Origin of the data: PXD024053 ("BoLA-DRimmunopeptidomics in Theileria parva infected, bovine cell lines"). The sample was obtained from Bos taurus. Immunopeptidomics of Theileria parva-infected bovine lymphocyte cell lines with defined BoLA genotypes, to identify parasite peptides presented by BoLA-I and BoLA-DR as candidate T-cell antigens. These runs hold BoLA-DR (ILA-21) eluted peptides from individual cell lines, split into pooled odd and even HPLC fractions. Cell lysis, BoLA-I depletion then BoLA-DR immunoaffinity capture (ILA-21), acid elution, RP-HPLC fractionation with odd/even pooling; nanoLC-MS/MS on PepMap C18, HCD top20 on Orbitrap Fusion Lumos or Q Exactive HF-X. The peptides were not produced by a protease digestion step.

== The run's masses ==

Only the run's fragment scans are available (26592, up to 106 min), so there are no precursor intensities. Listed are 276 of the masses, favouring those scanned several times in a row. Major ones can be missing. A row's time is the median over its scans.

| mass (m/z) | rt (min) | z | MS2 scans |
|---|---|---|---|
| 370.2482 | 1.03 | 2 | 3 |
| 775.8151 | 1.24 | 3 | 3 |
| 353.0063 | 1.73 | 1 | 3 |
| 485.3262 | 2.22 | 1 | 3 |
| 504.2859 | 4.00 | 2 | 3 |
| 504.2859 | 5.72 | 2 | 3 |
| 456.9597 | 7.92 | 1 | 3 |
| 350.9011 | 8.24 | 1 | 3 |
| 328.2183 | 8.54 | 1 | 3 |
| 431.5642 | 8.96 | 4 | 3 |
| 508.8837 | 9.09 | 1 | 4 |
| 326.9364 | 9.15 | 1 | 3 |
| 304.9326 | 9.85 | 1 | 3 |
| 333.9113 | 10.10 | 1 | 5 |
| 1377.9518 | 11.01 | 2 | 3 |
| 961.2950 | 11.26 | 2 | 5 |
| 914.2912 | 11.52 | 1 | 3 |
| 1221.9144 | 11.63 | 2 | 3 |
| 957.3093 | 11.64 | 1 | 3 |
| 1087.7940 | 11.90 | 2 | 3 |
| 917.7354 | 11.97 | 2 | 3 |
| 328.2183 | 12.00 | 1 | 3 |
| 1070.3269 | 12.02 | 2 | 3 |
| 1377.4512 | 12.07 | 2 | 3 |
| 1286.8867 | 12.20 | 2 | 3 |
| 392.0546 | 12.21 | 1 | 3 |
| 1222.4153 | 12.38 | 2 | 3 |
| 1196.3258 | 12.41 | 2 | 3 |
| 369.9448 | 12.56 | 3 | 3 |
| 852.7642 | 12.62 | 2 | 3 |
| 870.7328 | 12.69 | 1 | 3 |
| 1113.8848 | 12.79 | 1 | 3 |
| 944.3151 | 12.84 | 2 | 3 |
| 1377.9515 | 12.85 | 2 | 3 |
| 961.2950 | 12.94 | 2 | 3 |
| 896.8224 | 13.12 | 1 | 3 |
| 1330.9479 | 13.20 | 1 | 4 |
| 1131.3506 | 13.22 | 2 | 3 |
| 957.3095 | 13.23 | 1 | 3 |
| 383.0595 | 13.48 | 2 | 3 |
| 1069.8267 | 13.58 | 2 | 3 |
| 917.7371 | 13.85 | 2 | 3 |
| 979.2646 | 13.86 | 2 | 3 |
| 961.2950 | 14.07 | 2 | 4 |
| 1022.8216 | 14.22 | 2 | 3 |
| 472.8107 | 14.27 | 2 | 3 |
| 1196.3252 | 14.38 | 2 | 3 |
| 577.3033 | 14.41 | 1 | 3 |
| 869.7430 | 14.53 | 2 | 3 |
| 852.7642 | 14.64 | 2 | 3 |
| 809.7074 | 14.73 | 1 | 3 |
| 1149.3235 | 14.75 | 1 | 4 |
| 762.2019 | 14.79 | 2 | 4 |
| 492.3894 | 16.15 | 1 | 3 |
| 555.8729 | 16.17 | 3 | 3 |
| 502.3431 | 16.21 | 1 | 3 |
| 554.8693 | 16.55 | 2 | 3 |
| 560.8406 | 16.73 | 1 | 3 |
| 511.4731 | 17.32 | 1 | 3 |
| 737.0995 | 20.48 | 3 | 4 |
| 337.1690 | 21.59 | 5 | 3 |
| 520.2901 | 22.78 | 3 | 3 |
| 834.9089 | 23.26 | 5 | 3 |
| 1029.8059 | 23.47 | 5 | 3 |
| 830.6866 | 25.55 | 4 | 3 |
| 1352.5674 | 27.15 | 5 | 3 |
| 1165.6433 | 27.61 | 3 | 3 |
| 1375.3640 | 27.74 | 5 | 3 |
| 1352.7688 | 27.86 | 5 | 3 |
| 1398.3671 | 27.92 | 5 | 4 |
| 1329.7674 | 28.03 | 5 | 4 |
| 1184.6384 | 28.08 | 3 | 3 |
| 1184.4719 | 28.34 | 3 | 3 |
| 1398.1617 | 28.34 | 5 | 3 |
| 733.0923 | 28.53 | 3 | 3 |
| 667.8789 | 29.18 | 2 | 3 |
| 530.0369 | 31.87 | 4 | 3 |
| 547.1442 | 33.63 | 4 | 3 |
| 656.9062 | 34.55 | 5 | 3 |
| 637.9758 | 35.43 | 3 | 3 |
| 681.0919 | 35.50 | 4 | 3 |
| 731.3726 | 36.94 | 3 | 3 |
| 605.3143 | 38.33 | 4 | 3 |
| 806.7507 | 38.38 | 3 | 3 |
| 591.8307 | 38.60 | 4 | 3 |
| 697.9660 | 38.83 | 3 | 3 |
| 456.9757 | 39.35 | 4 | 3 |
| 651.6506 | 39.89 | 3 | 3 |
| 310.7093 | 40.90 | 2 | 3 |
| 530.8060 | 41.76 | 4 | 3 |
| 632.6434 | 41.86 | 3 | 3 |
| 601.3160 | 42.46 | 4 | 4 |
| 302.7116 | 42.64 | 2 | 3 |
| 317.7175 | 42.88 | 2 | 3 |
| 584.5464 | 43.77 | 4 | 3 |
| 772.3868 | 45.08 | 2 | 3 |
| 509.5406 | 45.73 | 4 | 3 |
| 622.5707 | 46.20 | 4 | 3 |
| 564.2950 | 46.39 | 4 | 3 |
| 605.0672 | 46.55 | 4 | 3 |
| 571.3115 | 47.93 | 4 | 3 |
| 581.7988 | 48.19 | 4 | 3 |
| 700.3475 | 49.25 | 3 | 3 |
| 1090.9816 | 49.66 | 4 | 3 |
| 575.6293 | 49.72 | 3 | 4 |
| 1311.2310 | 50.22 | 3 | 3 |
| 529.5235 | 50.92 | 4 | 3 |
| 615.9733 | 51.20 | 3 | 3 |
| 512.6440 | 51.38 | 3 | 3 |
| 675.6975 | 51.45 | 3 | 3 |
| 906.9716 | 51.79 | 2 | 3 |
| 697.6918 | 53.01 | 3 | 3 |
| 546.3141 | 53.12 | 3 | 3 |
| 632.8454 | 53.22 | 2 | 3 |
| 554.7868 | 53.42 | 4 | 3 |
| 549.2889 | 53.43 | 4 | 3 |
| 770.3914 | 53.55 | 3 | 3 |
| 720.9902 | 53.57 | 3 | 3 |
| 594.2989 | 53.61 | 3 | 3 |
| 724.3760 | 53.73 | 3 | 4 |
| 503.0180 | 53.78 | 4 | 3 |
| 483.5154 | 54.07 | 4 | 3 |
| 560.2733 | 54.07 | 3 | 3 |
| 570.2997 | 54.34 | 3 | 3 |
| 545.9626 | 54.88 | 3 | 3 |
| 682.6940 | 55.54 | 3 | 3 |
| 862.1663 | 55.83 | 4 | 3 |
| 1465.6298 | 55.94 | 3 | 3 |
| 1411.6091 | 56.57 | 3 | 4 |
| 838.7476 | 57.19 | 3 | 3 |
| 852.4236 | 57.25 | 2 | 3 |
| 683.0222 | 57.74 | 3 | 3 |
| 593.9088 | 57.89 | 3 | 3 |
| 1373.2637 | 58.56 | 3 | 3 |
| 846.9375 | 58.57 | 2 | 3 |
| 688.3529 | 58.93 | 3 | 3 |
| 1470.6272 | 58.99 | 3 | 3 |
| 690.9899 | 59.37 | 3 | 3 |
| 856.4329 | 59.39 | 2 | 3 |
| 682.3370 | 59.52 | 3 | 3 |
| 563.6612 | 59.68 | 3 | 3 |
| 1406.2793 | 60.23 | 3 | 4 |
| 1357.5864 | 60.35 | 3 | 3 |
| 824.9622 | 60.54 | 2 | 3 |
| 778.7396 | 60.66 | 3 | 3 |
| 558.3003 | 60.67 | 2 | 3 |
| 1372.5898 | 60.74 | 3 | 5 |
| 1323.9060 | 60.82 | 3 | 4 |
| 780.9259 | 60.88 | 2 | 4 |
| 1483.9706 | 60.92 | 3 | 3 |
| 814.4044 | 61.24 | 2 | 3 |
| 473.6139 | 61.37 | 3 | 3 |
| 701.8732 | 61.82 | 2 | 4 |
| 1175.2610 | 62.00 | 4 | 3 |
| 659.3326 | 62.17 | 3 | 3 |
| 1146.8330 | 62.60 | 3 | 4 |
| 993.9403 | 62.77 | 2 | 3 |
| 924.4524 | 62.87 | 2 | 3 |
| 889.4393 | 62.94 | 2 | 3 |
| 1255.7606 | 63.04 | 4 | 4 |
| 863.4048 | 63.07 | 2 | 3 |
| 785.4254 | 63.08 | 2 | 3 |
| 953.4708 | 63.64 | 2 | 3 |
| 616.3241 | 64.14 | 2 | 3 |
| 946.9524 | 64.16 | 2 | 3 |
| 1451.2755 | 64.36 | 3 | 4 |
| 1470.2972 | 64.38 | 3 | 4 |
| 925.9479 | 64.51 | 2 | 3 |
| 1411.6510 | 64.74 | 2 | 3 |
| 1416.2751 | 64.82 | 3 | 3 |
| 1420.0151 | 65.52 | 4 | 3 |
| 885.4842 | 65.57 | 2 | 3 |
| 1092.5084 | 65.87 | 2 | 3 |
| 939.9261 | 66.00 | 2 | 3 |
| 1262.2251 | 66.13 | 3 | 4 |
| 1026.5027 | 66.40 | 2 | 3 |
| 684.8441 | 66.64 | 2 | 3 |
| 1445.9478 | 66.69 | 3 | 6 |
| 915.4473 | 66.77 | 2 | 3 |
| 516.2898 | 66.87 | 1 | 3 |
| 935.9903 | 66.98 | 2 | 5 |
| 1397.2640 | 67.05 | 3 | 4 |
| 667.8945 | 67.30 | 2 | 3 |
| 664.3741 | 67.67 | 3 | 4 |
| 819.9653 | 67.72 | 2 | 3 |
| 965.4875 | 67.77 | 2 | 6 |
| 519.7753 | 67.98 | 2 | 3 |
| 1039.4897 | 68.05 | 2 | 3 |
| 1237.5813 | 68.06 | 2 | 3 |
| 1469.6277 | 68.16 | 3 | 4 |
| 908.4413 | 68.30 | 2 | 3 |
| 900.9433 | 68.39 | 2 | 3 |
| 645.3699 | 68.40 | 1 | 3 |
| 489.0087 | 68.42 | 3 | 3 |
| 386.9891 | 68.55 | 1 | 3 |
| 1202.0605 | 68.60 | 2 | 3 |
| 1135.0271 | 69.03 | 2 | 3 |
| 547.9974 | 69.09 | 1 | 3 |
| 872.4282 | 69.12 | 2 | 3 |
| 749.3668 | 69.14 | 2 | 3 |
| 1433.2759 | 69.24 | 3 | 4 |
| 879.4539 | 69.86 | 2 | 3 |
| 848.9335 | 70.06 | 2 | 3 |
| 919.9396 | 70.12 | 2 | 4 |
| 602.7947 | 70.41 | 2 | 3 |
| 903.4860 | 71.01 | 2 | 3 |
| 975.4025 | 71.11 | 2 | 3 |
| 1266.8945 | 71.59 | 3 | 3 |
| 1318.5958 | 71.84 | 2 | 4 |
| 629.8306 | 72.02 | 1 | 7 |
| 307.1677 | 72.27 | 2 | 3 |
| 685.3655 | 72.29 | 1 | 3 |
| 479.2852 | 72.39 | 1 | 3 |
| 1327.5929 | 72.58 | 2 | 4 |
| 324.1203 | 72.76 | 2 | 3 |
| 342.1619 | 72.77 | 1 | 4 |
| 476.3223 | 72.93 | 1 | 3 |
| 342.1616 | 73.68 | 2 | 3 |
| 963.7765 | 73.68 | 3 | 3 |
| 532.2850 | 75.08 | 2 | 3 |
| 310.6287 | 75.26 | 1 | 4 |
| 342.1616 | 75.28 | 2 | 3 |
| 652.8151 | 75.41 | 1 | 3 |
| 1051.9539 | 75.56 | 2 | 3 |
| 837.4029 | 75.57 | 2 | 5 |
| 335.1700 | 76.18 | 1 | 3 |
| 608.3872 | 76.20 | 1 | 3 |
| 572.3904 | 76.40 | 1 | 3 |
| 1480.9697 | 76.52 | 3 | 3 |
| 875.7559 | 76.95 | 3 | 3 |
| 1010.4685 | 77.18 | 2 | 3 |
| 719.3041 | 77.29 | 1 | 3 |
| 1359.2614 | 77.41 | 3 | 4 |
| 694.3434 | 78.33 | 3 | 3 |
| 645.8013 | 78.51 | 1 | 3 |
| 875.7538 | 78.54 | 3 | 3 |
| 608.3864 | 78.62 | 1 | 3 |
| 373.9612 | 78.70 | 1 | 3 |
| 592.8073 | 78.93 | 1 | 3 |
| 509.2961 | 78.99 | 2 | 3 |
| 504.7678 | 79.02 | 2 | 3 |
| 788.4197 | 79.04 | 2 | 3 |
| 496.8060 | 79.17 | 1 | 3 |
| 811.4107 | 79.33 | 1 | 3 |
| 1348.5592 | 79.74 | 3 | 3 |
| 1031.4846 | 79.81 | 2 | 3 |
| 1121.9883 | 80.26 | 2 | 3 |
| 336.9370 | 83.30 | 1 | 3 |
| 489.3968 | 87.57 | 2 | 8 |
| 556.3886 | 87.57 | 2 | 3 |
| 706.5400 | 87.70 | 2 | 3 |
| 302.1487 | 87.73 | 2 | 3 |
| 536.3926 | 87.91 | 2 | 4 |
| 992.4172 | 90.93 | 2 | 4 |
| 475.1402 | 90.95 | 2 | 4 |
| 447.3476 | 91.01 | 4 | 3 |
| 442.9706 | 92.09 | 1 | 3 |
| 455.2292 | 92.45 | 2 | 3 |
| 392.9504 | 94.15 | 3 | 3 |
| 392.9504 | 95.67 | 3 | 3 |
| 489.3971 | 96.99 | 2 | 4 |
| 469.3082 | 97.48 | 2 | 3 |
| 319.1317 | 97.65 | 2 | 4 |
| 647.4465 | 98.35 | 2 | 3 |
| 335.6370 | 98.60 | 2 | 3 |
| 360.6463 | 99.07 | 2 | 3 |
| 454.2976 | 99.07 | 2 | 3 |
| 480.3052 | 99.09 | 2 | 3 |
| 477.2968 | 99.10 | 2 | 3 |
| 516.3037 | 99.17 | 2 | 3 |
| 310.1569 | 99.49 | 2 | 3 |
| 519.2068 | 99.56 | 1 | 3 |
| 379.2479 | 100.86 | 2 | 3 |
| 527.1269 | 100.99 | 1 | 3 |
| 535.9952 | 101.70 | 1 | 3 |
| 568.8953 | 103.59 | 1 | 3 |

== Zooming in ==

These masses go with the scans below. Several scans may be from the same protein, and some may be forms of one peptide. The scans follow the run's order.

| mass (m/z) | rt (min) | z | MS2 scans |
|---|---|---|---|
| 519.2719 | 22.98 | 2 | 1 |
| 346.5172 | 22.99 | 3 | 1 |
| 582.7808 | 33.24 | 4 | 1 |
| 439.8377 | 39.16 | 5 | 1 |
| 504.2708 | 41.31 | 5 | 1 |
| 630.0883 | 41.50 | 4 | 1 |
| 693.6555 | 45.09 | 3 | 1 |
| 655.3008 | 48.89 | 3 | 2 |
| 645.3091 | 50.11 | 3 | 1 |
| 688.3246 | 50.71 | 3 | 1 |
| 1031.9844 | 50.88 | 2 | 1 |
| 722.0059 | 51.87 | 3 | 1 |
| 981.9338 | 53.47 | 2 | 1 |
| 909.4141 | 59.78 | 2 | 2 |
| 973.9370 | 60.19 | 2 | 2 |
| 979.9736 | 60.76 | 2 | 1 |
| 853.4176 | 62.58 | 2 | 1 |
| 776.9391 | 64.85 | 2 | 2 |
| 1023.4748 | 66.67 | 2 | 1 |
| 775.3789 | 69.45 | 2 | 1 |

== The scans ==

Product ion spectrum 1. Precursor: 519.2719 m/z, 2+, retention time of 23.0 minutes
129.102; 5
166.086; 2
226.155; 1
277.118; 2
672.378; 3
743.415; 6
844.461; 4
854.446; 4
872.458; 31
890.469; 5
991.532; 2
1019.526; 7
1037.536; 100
What each peak is:
166.086 → y1
277.118 → y2-H2O
672.378 → b6
743.415 → b7
844.461 → a8
854.446 → b8-H2O
872.458 → b8
1037.536 → precursor
Peptide candidates:
1. GKRKSDAEF | 0.90

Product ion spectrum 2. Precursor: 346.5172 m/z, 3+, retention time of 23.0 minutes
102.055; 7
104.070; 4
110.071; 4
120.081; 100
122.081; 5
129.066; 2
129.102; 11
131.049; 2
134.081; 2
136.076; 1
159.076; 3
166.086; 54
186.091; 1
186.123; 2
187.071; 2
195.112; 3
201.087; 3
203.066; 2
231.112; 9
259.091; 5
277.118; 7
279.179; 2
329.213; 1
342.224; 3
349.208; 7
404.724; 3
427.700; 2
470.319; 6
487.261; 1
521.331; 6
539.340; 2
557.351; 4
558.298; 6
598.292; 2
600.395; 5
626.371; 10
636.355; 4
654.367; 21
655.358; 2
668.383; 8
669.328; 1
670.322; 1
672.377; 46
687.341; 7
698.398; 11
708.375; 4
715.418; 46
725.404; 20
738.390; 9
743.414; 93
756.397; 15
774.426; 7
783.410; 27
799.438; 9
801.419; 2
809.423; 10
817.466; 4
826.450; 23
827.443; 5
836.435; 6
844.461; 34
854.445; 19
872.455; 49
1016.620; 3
The same neutral mass as scan 1, in a different charge state and at about the same time. Recurring here: scan 1's b6, b7, b8 and y1.
What each peak is:
102.055 → E immonium
120.081 → F immonium
159.076 → int DA-CO
166.086 → y1
186.123 → b2
187.071 → int DA
201.087 → int AE
203.066 → int SD
277.118 → y2-H2O
279.179 → b5^2
342.224 → b3
470.319 → b4
487.261 → int RKSD
539.340 → b5-H2O
557.351 → b5
654.367 → b6-H2O
672.377 → b6
715.418 → a7
725.404 → b7-H2O
743.414 → b7
844.461 → a8
854.445 → b8-H2O
872.455 → b8
Peptide candidates:
1. GKRKSDAEF | 0.98

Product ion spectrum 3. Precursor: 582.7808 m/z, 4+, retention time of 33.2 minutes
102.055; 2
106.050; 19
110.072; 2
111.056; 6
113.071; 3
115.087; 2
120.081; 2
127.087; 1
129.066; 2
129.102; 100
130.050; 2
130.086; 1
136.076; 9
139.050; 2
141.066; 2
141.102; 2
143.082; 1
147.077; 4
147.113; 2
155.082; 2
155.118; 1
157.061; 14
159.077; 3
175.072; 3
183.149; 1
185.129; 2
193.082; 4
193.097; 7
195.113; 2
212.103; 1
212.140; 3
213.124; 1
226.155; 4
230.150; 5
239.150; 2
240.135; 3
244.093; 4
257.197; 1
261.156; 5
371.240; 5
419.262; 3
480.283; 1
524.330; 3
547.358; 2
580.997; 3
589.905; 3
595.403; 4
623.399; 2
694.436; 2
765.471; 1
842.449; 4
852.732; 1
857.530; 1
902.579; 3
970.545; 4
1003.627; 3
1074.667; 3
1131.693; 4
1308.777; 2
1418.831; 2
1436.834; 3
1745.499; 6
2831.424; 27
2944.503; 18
What each peak is: -
Peptide candidates: none found

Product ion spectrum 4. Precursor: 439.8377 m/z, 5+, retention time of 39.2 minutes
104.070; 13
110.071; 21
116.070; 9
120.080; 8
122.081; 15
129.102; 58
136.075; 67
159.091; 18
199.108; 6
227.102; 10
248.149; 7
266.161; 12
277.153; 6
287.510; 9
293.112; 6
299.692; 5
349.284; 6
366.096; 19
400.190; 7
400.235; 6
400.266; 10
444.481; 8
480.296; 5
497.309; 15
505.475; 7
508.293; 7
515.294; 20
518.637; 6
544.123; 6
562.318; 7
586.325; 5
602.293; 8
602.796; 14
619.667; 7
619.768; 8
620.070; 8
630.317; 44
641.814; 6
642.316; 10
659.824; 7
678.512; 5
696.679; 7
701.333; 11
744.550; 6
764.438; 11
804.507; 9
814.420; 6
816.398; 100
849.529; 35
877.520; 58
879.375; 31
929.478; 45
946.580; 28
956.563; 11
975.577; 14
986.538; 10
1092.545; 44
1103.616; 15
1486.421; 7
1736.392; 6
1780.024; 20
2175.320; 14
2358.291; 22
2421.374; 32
What each peak is:
110.071 → H immonium
116.070 → y1
136.075 → Y immonium
159.091 → W immonium
199.108 → int PE-CO
227.102 → int PE
248.149 → b2-H2O
266.161 → b2
277.153 → int YL
293.112 → int EY
400.190 → y6-NH3^2
400.266 → y3
515.294 → y4
602.293 → y9-H2O^2
630.317 → y5
659.824 → y10^2
816.398 → y6
849.529 → a8
877.520 → b8
929.478 → y7
956.563 → b9-H2O
1092.545 → y8
1103.616 → b10
Peptide candidates:
1. HKPSKVLSPEYLWDDRKP | 0.98

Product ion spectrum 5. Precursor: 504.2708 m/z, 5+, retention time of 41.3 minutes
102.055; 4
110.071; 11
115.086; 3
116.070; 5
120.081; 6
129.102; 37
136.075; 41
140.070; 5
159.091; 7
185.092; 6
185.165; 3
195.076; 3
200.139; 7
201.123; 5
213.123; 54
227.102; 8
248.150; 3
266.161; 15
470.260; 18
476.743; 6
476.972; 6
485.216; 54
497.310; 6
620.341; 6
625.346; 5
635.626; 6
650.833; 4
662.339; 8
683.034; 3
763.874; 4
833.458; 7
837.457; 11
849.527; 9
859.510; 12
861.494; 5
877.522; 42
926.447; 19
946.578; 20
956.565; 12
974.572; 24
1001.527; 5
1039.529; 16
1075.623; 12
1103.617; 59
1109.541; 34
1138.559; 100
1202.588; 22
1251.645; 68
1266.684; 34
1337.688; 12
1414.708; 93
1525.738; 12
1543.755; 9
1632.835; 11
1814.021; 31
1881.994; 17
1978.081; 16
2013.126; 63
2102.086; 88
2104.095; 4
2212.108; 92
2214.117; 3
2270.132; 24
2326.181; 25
Relative to scan 4, the neutral mass is about 322.17 Da heavier. Shared peaks include scan 4's b2, b8, b10 and y1. Moved by the same mass: that scan's y4 to 837.457 (y7 here), y6 to 1138.559 (y9 here), y7 to 1251.645 (y10 here), y8 to 1414.708 (y11 here).
What each peak is:
102.055 → E immonium
110.071 → H immonium
116.070 → y1
136.075 → Y immonium
159.091 → W immonium
185.092 → int PS
201.123 → int LS
213.123 → y2
227.102 → int PE
248.150 → b2-H2O
266.161 → b2
476.743 → y8^2
837.457 → y7
849.527 → a8
859.510 → b8-H2O
877.522 → b8
946.578 → a9
956.565 → b9-H2O
974.572 → b9
1075.623 → a10
1103.617 → b10
1138.559 → y9
1251.645 → y10
1266.684 → b11
1414.708 → y11
1525.738 → y12-H2O
1543.755 → y12
Peptide candidates:
1. HKPSKVLSPEYLWDDRKPQPP | 0.98

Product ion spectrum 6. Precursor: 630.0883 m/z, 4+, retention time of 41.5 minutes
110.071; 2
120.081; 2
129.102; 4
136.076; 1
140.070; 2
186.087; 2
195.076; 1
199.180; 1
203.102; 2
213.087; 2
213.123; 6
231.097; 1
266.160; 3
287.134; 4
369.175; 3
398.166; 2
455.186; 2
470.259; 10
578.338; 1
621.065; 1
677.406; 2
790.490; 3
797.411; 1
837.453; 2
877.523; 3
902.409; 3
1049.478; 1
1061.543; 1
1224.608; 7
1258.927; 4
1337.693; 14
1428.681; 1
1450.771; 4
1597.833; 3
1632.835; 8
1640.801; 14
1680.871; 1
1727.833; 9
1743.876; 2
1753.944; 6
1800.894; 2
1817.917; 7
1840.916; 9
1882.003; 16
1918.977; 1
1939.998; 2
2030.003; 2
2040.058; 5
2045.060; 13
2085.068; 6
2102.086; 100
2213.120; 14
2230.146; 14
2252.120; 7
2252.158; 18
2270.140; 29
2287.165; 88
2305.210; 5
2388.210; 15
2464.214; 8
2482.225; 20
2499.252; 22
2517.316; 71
The same neutral mass as scan 5, at another charge and at about the same time. The peaks in common include scan 5's b2, b8, y2 and y7.
What each peak is:
110.071 → H immonium
136.076 → Y immonium
213.123 → y2
266.160 → b2
578.338 → b5
677.406 → b6
790.490 → b7
837.453 → y7
877.523 → b8
1640.801 → y13
1680.871 → b14
1727.833 → y14
1840.916 → y15
1939.998 → y16
2252.158 → y19
2305.210 → b19
2517.316 → precursor
Peptide candidates:
1. HKPSKVLSPEYLWDDRKPQPP | 0.90
Likely co-fragmented peptide: ETGQGYQRFLLYNRSPHPPEK/4 at m/z 630.07, with b2 231.097, y4 470.259, y9 1061.543, y10 1224.608, y11 1337.693, y12 1450.771, y13 1597.833, y14 1753.944, y15 1882.003, y16 2045.060, y17 2102.086, y18 2230.146, y19 2287.165, y20 2388.210

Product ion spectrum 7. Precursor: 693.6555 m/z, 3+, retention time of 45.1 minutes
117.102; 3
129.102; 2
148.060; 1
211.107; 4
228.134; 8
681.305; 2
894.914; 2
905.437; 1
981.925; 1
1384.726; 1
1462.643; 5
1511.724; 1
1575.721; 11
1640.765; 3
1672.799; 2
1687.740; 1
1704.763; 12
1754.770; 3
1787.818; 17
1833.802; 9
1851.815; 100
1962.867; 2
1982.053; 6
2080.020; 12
What each peak is:
148.060 → y1
211.107 → b2-NH3
228.134 → b2
681.305 → int PGQNFH
981.925 → y16-NH3^2
1754.770 → y14
1787.818 → y15-CH4SO
1833.802 → y15-H2O
1851.815 → y15
1962.867 → y16-NH3
Peptide candidates:
1. VQPGQNFHM(ox)FTKEELEE | 0.60
2. another sequence or form | 0.40

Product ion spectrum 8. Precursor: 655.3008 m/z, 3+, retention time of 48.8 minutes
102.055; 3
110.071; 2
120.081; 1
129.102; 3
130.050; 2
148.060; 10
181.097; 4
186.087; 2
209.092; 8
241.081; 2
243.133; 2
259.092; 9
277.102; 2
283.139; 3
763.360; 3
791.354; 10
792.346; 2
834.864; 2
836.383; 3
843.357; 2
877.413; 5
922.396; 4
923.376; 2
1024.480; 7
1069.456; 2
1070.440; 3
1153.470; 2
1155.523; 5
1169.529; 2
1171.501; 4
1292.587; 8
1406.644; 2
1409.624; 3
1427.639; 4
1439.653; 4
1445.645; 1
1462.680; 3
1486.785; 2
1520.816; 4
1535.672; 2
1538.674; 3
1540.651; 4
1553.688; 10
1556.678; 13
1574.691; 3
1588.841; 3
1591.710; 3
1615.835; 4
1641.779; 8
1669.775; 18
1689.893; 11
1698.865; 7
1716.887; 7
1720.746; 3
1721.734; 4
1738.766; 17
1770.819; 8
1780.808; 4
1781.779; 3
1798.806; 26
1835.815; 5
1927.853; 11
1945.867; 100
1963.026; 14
What each peak is:
102.055 → E immonium
110.071 → H immonium
120.081 → F immonium
130.050 → y1-H2O
148.060 → y1
186.087 → int GQ
209.092 → b2-NH3
243.133 → int EL
259.092 → y2-H2O
277.102 → y2
283.139 → b3
791.354 → b7-H2O
792.346 → b7-NH3
877.413 → y7
922.396 → b8-H2O
923.376 → b8-NH3
1024.480 → y8
1069.456 → b9-H2O
1070.440 → b9-NH3
1155.523 → y9
1171.501 → b10-NH3
1292.587 → y10
1427.639 → b12-H2O
1439.653 → y11
1535.672 → y12-H2O
1553.688 → y12
1556.678 → b13-H2O
1574.691 → b13
1669.775 → b14-H2O
1720.746 → y14-H2O
1721.734 → y14-NH3
1738.766 → y14
1798.806 → b15-H2O
1835.815 → y15
Peptide candidates:
1. QPGQNFHMFTKEELEE | 0.99

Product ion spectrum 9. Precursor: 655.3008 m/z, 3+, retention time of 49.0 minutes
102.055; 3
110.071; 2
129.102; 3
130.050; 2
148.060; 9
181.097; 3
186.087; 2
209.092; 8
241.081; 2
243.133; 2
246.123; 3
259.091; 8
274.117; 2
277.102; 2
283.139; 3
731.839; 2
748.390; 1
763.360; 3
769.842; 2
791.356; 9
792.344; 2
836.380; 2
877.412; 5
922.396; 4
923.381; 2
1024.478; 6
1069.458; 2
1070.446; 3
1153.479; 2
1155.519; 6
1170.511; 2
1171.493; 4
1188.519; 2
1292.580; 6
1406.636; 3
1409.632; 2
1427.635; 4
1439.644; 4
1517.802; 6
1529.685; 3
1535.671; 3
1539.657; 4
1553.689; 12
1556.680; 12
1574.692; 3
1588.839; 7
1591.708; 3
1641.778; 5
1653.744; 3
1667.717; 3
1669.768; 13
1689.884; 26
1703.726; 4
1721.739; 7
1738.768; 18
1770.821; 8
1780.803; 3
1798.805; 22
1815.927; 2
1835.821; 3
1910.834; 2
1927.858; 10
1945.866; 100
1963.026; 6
Same precursor as scan 8 and at about the same time. Shared peaks include scan 8's y7, y8, y9, y10, y11, y12, y14 and y15.
What each peak is:
102.055 → E immonium
110.071 → H immonium
130.050 → y1-H2O
148.060 → y1
186.087 → int GQ
209.092 → b2-NH3
243.133 → int EL
259.091 → y2-H2O
277.102 → y2
283.139 → b3
791.356 → b7-H2O
792.344 → b7-NH3
877.412 → y7
922.396 → b8-H2O
923.381 → b8-NH3
1024.478 → y8
1069.458 → b9-H2O
1070.446 → b9-NH3
1155.519 → y9
1170.511 → b10-H2O
1171.493 → b10-NH3
1188.519 → b10
1292.580 → y10
1427.635 → b12-H2O
1439.644 → y11
1535.671 → y12-H2O
1553.689 → y12
1556.680 → b13-H2O
1574.692 → b13
1669.768 → b14-H2O
1721.739 → y14-NH3
1738.768 → y14
1798.805 → b15-H2O
1835.821 → y15
Peptide candidates:
1. QPGQNFHMFTKEELEE | 0.99

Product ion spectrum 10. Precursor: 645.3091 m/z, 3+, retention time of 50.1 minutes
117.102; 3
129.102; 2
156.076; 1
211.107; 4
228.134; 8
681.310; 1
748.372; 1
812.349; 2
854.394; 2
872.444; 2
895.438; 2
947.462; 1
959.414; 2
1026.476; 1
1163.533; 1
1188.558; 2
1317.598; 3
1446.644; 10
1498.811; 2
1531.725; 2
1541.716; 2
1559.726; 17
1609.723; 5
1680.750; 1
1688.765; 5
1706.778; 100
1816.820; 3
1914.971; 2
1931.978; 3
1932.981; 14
What each peak is:
211.107 → b2-NH3
228.134 → b2
681.310 → int PGQNFH
748.372 → y6
895.438 → y7
1026.476 → y8
1163.533 → y9
1609.723 → y13
1688.765 → y14-H2O
1706.778 → y14
1816.820 → y15-H2O
Peptide candidates:
1. VQPGQNFHMFTKEELE | 0.90

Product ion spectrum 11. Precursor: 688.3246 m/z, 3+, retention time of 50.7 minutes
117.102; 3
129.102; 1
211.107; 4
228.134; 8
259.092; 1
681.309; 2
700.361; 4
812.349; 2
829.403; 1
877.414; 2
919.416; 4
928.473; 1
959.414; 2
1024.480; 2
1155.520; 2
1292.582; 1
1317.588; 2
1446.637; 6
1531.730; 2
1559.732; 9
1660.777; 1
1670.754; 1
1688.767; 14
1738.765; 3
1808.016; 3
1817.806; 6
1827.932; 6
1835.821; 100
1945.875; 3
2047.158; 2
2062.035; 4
Compared with scan 8, this peptide measures about 99.07 Da heavier. Recurring here: scan 8's y7, y8, y9, y10, y14 and y15.
What each peak is:
211.107 → b2-NH3
228.134 → b2
259.092 → y2-H2O
681.309 → int PGQNFH
877.414 → y7
1024.480 → y8
1155.520 → y9
1292.582 → y10
1738.765 → y14
1817.806 → y15-H2O
1835.821 → y15
1945.875 → y16-H2O
Peptide candidates:
1. VQPGQNFHMFTKEELEE | 0.90

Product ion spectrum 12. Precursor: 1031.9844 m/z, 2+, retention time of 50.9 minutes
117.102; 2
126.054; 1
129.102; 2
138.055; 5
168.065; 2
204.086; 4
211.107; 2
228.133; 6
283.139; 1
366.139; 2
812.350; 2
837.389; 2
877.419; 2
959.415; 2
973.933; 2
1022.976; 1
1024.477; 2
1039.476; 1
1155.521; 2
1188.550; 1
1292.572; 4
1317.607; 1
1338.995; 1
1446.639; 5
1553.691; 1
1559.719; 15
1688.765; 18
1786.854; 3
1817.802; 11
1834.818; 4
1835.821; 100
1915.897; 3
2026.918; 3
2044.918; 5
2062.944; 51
Same neutral mass as scan 11, at another charge and at about the same time. Shared peaks include that scan's b2, y7, y8, y9, y10 and y15.
What each peak is:
211.107 → b2-NH3
228.133 → b2
283.139 → int QPG
837.389 → b14^2
877.419 → y7
973.933 → y16-NH3^2
1022.976 → precursor-H2O^2
1024.477 → y8
1039.476 → b9
1155.521 → y9
1292.572 → y10
1553.691 → y12
1786.854 → b15
1817.802 → y15-H2O
1835.821 → y15
1915.897 → b16
2062.944 → precursor
Peptide candidates:
1. VQPGQNFHMFTKEELEE | 0.99

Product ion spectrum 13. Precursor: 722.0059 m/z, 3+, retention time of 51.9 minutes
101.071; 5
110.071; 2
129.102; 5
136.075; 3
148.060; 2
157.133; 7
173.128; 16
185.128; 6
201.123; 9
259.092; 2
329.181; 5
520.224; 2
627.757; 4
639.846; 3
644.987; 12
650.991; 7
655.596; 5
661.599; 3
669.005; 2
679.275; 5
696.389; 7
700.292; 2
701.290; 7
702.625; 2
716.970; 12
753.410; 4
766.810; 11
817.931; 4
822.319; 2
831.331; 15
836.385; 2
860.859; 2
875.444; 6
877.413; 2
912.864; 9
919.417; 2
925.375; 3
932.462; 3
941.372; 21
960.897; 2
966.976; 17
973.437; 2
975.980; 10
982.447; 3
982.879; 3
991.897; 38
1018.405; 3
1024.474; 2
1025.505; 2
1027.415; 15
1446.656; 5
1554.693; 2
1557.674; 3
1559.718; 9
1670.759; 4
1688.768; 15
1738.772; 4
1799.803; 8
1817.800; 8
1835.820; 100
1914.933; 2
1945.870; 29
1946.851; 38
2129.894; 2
Compared with scan 12, this peptide measures about 101.04 Da heavier. Recurring here: that scan's y7, y8 and y15. Shifted by that mass: that scan's b2 to 329.181 (b3 here).
What each peak is:
101.071 → Q immonium
110.071 → H immonium
148.060 → y1
173.128 → a2
201.123 → b2
259.092 → y2-H2O
329.181 → b3
877.413 → y7
973.437 → y16-H2O^2
982.447 → y16^2
1024.474 → y8
1738.772 → y14
1817.800 → y15-H2O
1835.820 → y15
1945.870 → y16-H2O
1946.851 → y16-NH3
Peptide candidates:
1. TVQPGQNFHMFTKEELEE | 0.90

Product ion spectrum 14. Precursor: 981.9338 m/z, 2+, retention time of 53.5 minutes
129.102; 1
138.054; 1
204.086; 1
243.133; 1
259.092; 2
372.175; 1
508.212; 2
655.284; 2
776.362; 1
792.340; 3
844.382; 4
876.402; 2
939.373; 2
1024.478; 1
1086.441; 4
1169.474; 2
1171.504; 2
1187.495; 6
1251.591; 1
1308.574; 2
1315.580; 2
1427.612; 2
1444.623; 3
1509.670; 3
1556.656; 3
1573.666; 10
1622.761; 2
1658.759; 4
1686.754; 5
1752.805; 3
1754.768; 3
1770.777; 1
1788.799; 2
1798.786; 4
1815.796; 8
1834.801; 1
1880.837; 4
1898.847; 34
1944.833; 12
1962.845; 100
Relative to scan 9, this peptide measures about 1.03 Da lighter. Shared peaks include that scan's y8. Moved by the same mass: scan 9's b10 to 1187.495, b13 to 1573.666.
What each peak is:
259.092 → y2-H2O
372.175 → y3-H2O
508.212 → b5
655.284 → b6
776.362 → y6
792.340 → b7
939.373 → b8
1024.478 → y8
1086.441 → b9
1169.474 → b10-H2O
1171.504 → y9
1187.495 → b10
1251.591 → b11-CH4SO
1308.574 → y10
1315.580 → b11
1427.612 → b12-NH3
1444.623 → b12
1509.670 → b13-CH4SO
1556.656 → b13-NH3
1573.666 → b13
1622.761 → b14-CH4SO
1658.759 → a14
1686.754 → b14
1754.768 → y14
1798.786 → b15-NH3
1815.796 → b15
1834.801 → y15-NH3
1962.845 → precursor
Peptide candidates:
1. (pyro)-QPGQNFHM(ox)FTKEELEE | 0.99

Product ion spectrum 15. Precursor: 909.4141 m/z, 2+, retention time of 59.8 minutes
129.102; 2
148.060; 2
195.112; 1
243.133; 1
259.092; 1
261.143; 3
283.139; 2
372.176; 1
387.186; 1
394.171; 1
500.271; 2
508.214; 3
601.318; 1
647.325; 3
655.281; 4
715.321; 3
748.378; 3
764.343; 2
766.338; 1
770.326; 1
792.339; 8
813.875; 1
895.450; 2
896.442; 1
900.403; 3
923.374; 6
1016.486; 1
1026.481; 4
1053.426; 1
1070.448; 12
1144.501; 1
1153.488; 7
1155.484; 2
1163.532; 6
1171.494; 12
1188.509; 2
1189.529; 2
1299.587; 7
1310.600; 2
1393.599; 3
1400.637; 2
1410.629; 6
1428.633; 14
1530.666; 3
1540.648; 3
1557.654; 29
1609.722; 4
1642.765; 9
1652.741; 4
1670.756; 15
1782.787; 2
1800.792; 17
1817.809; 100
Compared with scan 10, the neutral mass is about 116.09 Da lighter. The peaks in common include that scan's y6, y8, y9 and y13.
What each peak is:
148.060 → y1
243.133 → y2-H2O
259.092 → int EE
261.143 → y2
283.139 → int PGQ
372.176 → y3-H2O
387.186 → int KEE
394.171 → b4
500.271 → int KEEL
508.214 → b5
647.325 → y5
655.281 → b6
748.378 → y6
764.343 → a7
770.326 → b13-H2O^2
792.339 → b7
900.403 → precursor-H2O^2
923.374 → b8
1026.481 → y8
1053.426 → b9-NH3
1070.448 → b9
1153.488 → b10-H2O
1163.532 → y9
1171.494 → b10
1299.587 → b11
1310.600 → y10
1400.637 → a12
1410.629 → b12-H2O
1428.633 → b12
1540.648 → b13-NH3
1557.654 → b13
1609.722 → y13
1642.765 → a14
1652.741 → b14-H2O
1670.756 → b14
1817.809 → precursor
Peptide candidates:
1. (pyro)-QPGQNFHMFTKEELE | 0.99

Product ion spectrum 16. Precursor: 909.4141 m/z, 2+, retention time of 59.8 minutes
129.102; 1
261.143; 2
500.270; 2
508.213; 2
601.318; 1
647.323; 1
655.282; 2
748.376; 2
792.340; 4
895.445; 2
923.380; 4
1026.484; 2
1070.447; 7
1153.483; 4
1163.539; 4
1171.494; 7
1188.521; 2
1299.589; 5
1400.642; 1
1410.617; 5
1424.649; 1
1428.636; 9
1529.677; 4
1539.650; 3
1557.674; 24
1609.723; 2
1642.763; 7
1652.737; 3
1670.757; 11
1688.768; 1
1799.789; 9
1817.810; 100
Same precursor as scan 15 and at about the same time. Shared peaks include that scan's b13, b14, y2, y5, y6, y8, y9 and y13.
What each peak is:
261.143 → y2
500.270 → int KEEL
508.213 → b5
647.323 → y5
655.282 → b6
748.376 → y6
792.340 → b7
895.445 → y7
923.380 → b8
1026.484 → y8
1070.447 → b9
1153.483 → b10-H2O
1163.539 → y9
1171.494 → b10
1299.589 → b11
1400.642 → a12
1410.617 → b12-H2O
1424.649 → y11
1428.636 → b12
1529.677 → a13
1557.674 → b13
1609.723 → y13
1642.763 → a14
1652.737 → b14-H2O
1670.757 → b14
1688.768 → y14-H2O
1817.810 → precursor
Peptide candidates:
1. (pyro)-QPGQNFHMFTKEELE | 0.99

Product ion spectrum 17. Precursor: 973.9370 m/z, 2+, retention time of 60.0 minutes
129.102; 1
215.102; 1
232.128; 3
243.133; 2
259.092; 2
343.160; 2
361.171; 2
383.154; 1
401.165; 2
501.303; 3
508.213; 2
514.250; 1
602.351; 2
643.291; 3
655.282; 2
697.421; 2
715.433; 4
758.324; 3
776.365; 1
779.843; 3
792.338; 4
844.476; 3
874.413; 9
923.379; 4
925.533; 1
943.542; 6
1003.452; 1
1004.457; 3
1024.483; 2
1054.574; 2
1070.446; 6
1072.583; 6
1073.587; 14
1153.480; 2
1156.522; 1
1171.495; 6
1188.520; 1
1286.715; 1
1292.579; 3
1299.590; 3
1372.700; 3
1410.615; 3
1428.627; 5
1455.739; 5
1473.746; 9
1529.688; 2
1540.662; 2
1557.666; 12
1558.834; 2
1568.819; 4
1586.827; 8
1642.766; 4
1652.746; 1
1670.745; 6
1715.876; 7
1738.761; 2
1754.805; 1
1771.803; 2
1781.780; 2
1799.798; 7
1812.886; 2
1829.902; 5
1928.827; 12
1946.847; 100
Against scan 14, this peptide measures about 15.99 Da lighter. Shared peaks include scan 14's b5, b6, b7, y6 and y8. Moved by the same mass: scan 14's b8 to 923.379, b9 to 1070.446, b10 to 1171.495, b11 to 1299.590, b12 to 1428.627.
What each peak is:
259.092 → y2-H2O
508.213 → b5
655.282 → b6
776.365 → y6
792.338 → b7
923.379 → b8
1024.483 → y8
1070.446 → b9
1153.480 → b10-H2O
1171.495 → b10
1292.579 → y10
1299.590 → b11
1410.615 → b12-H2O
1428.627 → b12
1529.688 → a13
1557.666 → b13
1642.766 → a14
1652.746 → b14-H2O
1670.745 → b14
1738.761 → y14
1771.803 → a15
1781.780 → b15-H2O
1799.798 → b15
1946.847 → precursor
Peptide candidates:
1. (pyro)-QPGQNFHMFTKEELEE | 0.99
Likely co-fragmented peptide: TGKTITLEVEPSDTIENV/2 at m/z 973.50, with y2 232.128, y3 361.171, b5 501.303, b6 602.351, b7 715.433, b8 844.476, y8 874.413, b9 943.542, y9 1003.452, b10 1072.583

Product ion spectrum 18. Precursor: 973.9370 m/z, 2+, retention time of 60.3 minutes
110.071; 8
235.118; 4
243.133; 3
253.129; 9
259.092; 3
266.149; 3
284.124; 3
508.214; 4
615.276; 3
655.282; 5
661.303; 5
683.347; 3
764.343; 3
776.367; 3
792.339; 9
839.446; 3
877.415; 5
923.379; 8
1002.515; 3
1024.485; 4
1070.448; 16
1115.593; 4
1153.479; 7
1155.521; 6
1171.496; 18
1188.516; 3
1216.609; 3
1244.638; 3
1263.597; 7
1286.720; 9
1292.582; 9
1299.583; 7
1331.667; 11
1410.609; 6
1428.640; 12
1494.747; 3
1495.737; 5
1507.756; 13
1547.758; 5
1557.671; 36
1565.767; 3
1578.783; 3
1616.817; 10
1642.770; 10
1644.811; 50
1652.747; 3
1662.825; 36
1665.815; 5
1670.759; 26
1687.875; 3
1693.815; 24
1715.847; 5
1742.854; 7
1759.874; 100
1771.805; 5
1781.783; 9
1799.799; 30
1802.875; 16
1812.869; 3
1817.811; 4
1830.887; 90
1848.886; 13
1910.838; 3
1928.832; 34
Same precursor as scan 17 and at about the same time. The peaks in common include that scan's b11, b12, b13, b14, b15, y6, y8 and y10.
What each peak is:
110.071 → H immonium
259.092 → y2-H2O
508.214 → b5
655.282 → b6
764.343 → a7
776.367 → y6
792.339 → b7
877.415 → y7
923.379 → b8
1024.485 → y8
1070.448 → b9
1153.479 → b10-H2O
1155.521 → y9
1171.496 → b10
1292.582 → y10
1299.583 → b11
1410.609 → b12-H2O
1428.640 → b12
1557.671 → b13
1642.770 → a14
1652.747 → b14-H2O
1670.759 → b14
1771.805 → a15
1781.783 → b15-H2O
1799.799 → b15
1817.811 → y15-H2O
Peptide candidates:
1. (pyro)-QPGQNFHMFTKEELEE | 0.99
Likely co-fragmented peptide: DAPPAYSELYRPSFVHP/2 at m/z 973.48, with y2 253.129, b3 284.124, b6 615.276, y6 683.347, y7 839.446, y8 1002.515, y9 1115.593, y10 1244.638, b11 1263.597, y11 1331.667, y13 1565.767, y14 1662.825, b15 1693.815, y15 1759.874, b16 1830.887

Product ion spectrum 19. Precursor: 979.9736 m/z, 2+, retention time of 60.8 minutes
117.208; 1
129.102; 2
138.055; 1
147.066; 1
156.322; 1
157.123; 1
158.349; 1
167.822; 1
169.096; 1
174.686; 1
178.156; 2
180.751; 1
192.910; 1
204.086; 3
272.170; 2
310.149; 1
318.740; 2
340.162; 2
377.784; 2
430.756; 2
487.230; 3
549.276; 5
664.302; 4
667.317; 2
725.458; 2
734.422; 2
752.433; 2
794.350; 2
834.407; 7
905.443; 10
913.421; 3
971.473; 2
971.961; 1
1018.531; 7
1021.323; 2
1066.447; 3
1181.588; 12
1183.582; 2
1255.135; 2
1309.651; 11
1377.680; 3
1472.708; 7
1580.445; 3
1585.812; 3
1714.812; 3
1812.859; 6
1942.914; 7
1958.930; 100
What each peak is:
272.170 → y2
340.162 → int PNQ
487.230 → b4
549.276 → y4
664.302 → y5
834.407 → y7
905.443 → y8
1018.531 → y9
1181.588 → y10
1309.651 → y11
1472.708 → y12
1714.812 → y14
1958.930 → precursor
Peptide candidates:
1. FPNQYQYIAAVDYNPR | 0.99

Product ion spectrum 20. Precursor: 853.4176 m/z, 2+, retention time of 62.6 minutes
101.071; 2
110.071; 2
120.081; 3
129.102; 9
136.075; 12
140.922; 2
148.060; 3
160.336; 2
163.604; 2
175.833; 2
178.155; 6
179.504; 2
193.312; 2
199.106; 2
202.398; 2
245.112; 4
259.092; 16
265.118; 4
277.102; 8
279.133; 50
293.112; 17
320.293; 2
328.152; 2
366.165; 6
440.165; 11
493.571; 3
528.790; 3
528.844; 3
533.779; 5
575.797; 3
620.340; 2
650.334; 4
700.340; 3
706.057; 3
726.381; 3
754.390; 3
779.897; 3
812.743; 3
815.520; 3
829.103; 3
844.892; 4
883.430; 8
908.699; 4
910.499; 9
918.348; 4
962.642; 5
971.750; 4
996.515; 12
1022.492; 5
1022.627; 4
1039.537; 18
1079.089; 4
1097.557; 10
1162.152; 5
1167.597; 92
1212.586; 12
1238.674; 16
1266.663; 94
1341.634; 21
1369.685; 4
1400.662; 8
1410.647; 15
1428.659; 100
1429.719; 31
What each peak is:
101.071 → Q immonium
136.075 → Y immonium
148.060 → y1
199.106 → b2
259.092 → y2-H2O
265.118 → int YE-CO
277.102 → y2
293.112 → int YE
328.152 → b3
440.165 → y3
575.797 → b10-NH3^2
726.381 → b6
779.897 → b13^2
844.892 → precursor-NH3^2
910.499 → b8
1039.537 → b9
1167.597 → b10
1238.674 → a11
1266.663 → b11
1429.719 → b12
Peptide candidates:
1. TPEELRAIEQVYEE | 0.99
Likely co-fragmented peptide: SSIRYFEITDESPY/2 at m/z 853.90, with y2 279.133, y3 366.165, b6 754.390, b7 883.430, b8 996.515, b9 1097.557, b10 1212.586, b11 1341.634, b12 1428.659

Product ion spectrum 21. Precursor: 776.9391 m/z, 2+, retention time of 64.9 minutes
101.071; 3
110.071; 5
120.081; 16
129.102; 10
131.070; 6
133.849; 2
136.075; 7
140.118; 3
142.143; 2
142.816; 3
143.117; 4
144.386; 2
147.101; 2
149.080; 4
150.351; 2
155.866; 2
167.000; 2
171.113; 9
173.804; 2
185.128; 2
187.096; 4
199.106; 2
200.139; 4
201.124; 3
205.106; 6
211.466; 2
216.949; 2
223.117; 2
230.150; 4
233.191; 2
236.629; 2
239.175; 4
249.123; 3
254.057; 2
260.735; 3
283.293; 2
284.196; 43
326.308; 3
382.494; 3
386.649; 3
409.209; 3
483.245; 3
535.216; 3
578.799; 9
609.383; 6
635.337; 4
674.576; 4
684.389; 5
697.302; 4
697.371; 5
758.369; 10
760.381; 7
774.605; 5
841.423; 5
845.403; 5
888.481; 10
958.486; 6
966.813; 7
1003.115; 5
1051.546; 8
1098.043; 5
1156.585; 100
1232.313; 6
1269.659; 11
What each peak is:
136.075 → Y immonium
143.117 → a2
171.113 → b2
199.106 → int PT
201.124 → int LS
230.150 → int TK
284.196 → b3
578.799 → y10^2
635.337 → y11^2
758.369 → y6
845.403 → y7
958.486 → y8
1156.585 → y10
1269.659 → y11
Peptide candidates:
1. AVILPTLSPYTKYS | 0.90

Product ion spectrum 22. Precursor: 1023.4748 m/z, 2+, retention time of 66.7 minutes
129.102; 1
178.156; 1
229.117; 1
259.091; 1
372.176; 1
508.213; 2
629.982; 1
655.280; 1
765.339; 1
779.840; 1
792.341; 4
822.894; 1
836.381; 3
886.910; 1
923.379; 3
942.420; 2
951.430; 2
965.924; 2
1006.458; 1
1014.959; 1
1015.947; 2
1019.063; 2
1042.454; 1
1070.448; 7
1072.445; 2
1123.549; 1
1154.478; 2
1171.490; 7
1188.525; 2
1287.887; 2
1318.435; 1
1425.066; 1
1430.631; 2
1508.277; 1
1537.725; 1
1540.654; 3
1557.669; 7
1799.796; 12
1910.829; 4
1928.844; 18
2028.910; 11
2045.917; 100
Relative to scan 17, this peptide measures about 99.08 Da heavier. Recurring here: that scan's b5, b6, b7, b8, b9, b10, b13 and b15. Shifted by that mass: that scan's y8 to 1123.549 (y9 here).
What each peak is:
229.117 → y2-H2O
372.176 → int EEL
508.213 → b5
655.280 → b6
792.341 → b7
923.379 → b8
1014.959 → precursor-NH3^2
1042.454 → a9
1070.448 → b9
1123.549 → y9
1154.478 → b10-NH3
1171.490 → b10
1540.654 → b13-NH3
1557.669 → b13
1799.796 → b15
1910.829 → b16-H2O
1928.844 → b16
2045.917 → precursor
Peptide candidates:
1. (pyro)-QPGQNFHMFTKEELEEV | 0.90

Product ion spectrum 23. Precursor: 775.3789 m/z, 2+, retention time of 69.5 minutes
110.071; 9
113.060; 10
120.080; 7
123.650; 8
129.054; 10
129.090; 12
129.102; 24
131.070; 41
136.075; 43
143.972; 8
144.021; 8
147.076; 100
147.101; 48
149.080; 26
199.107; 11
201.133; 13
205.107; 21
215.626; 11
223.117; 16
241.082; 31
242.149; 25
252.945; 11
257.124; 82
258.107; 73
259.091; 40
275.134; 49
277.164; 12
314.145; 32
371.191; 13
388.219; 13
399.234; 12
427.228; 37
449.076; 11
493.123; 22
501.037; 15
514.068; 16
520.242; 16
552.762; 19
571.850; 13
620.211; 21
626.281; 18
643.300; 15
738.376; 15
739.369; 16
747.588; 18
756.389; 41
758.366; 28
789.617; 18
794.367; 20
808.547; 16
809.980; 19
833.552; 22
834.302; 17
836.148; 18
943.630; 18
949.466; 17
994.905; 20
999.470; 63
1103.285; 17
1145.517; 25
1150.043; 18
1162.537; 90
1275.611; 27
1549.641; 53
What each peak is:
136.075 → Y immonium
147.076 → y1
242.149 → int IQ
257.124 → y2-H2O
258.107 → y2-NH3
275.134 → y2
314.145 → b4
371.191 → y3-NH3
388.219 → y3
399.234 → a5
427.228 → b5
520.242 → int IQDY
626.281 → b7-NH3
643.300 → b7
738.376 → b8-H2O
756.389 → b8
794.367 → y6
999.470 → b10
1145.517 → b11-NH3
1162.537 → b11
1275.611 → b12
Peptide candidates:
1. AAGNISEIQDYLQQ | 0.99

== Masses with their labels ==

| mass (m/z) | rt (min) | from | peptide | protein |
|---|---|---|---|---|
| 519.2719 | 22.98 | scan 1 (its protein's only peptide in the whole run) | GKRKSDAEF | USP1 (rests on one peptide) |
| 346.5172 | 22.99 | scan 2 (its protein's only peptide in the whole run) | GKRKSDAEF | USP1 (rests on one peptide) |
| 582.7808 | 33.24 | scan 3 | no label | - |
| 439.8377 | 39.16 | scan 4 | HKPSKVLSPEYLWDDRKP | GBGT1 |
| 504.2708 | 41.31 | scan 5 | HKPSKVLSPEYLWDDRKPQPP | GBGT1 |
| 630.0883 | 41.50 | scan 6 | HKPSKVLSPEYLWDDRKPQPP | GBGT1 |
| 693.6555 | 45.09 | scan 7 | VQPGQNFHM(ox)FTKEELEE (uncertain) | PSMA5, if the peptide is right |
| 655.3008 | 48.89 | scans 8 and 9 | QPGQNFHMFTKEELEE | PSMA5 |
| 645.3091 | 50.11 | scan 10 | VQPGQNFHMFTKEELE | PSMA5 |
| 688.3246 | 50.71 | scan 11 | VQPGQNFHMFTKEELEE | PSMA5 |
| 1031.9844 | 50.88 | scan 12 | VQPGQNFHMFTKEELEE | PSMA5 |
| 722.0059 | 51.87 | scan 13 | TVQPGQNFHMFTKEELEE | PSMA5 |
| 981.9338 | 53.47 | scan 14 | (pyro)-QPGQNFHM(ox)FTKEELEE | PSMA5 |
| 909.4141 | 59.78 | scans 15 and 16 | (pyro)-QPGQNFHMFTKEELE | PSMA5 |
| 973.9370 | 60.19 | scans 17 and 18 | (pyro)-QPGQNFHMFTKEELEE | PSMA5 |
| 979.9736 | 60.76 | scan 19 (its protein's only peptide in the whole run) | FPNQYQYIAAVDYNPR | ADGRL2 (rests on one peptide) |
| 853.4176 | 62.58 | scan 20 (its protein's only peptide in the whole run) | TPEELRAIEQVYEE | ANXA5 (rests on one peptide) |
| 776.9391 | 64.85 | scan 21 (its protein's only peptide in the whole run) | AVILPTLSPYTKYS | NDUFA3 (rests on one peptide) |
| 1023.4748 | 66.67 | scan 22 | (pyro)-QPGQNFHMFTKEELEEV | PSMA5 |
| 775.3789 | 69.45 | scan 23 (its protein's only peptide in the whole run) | AAGNISEIQDYLQQ | GLRX (rests on one peptide) |

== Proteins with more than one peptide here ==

- Scans 4, 5 and 6: 2 peptides of Globoside alpha-1,3-N-acetylgalactosaminyltransferase 1 (GBGT1, A0AAA9SU88). These scans cover residues 340-360 of its 379 residues.
- Scans 8, 9, 10, 11, 12, 13, 14, 15, 16, 17, 18 and 22: 6 peptides of Proteasome subunit alpha type-5 (PSMA5, Q5E987). These scans cover residues 219-237 of its 241 residues. Scan 7 may belong here too.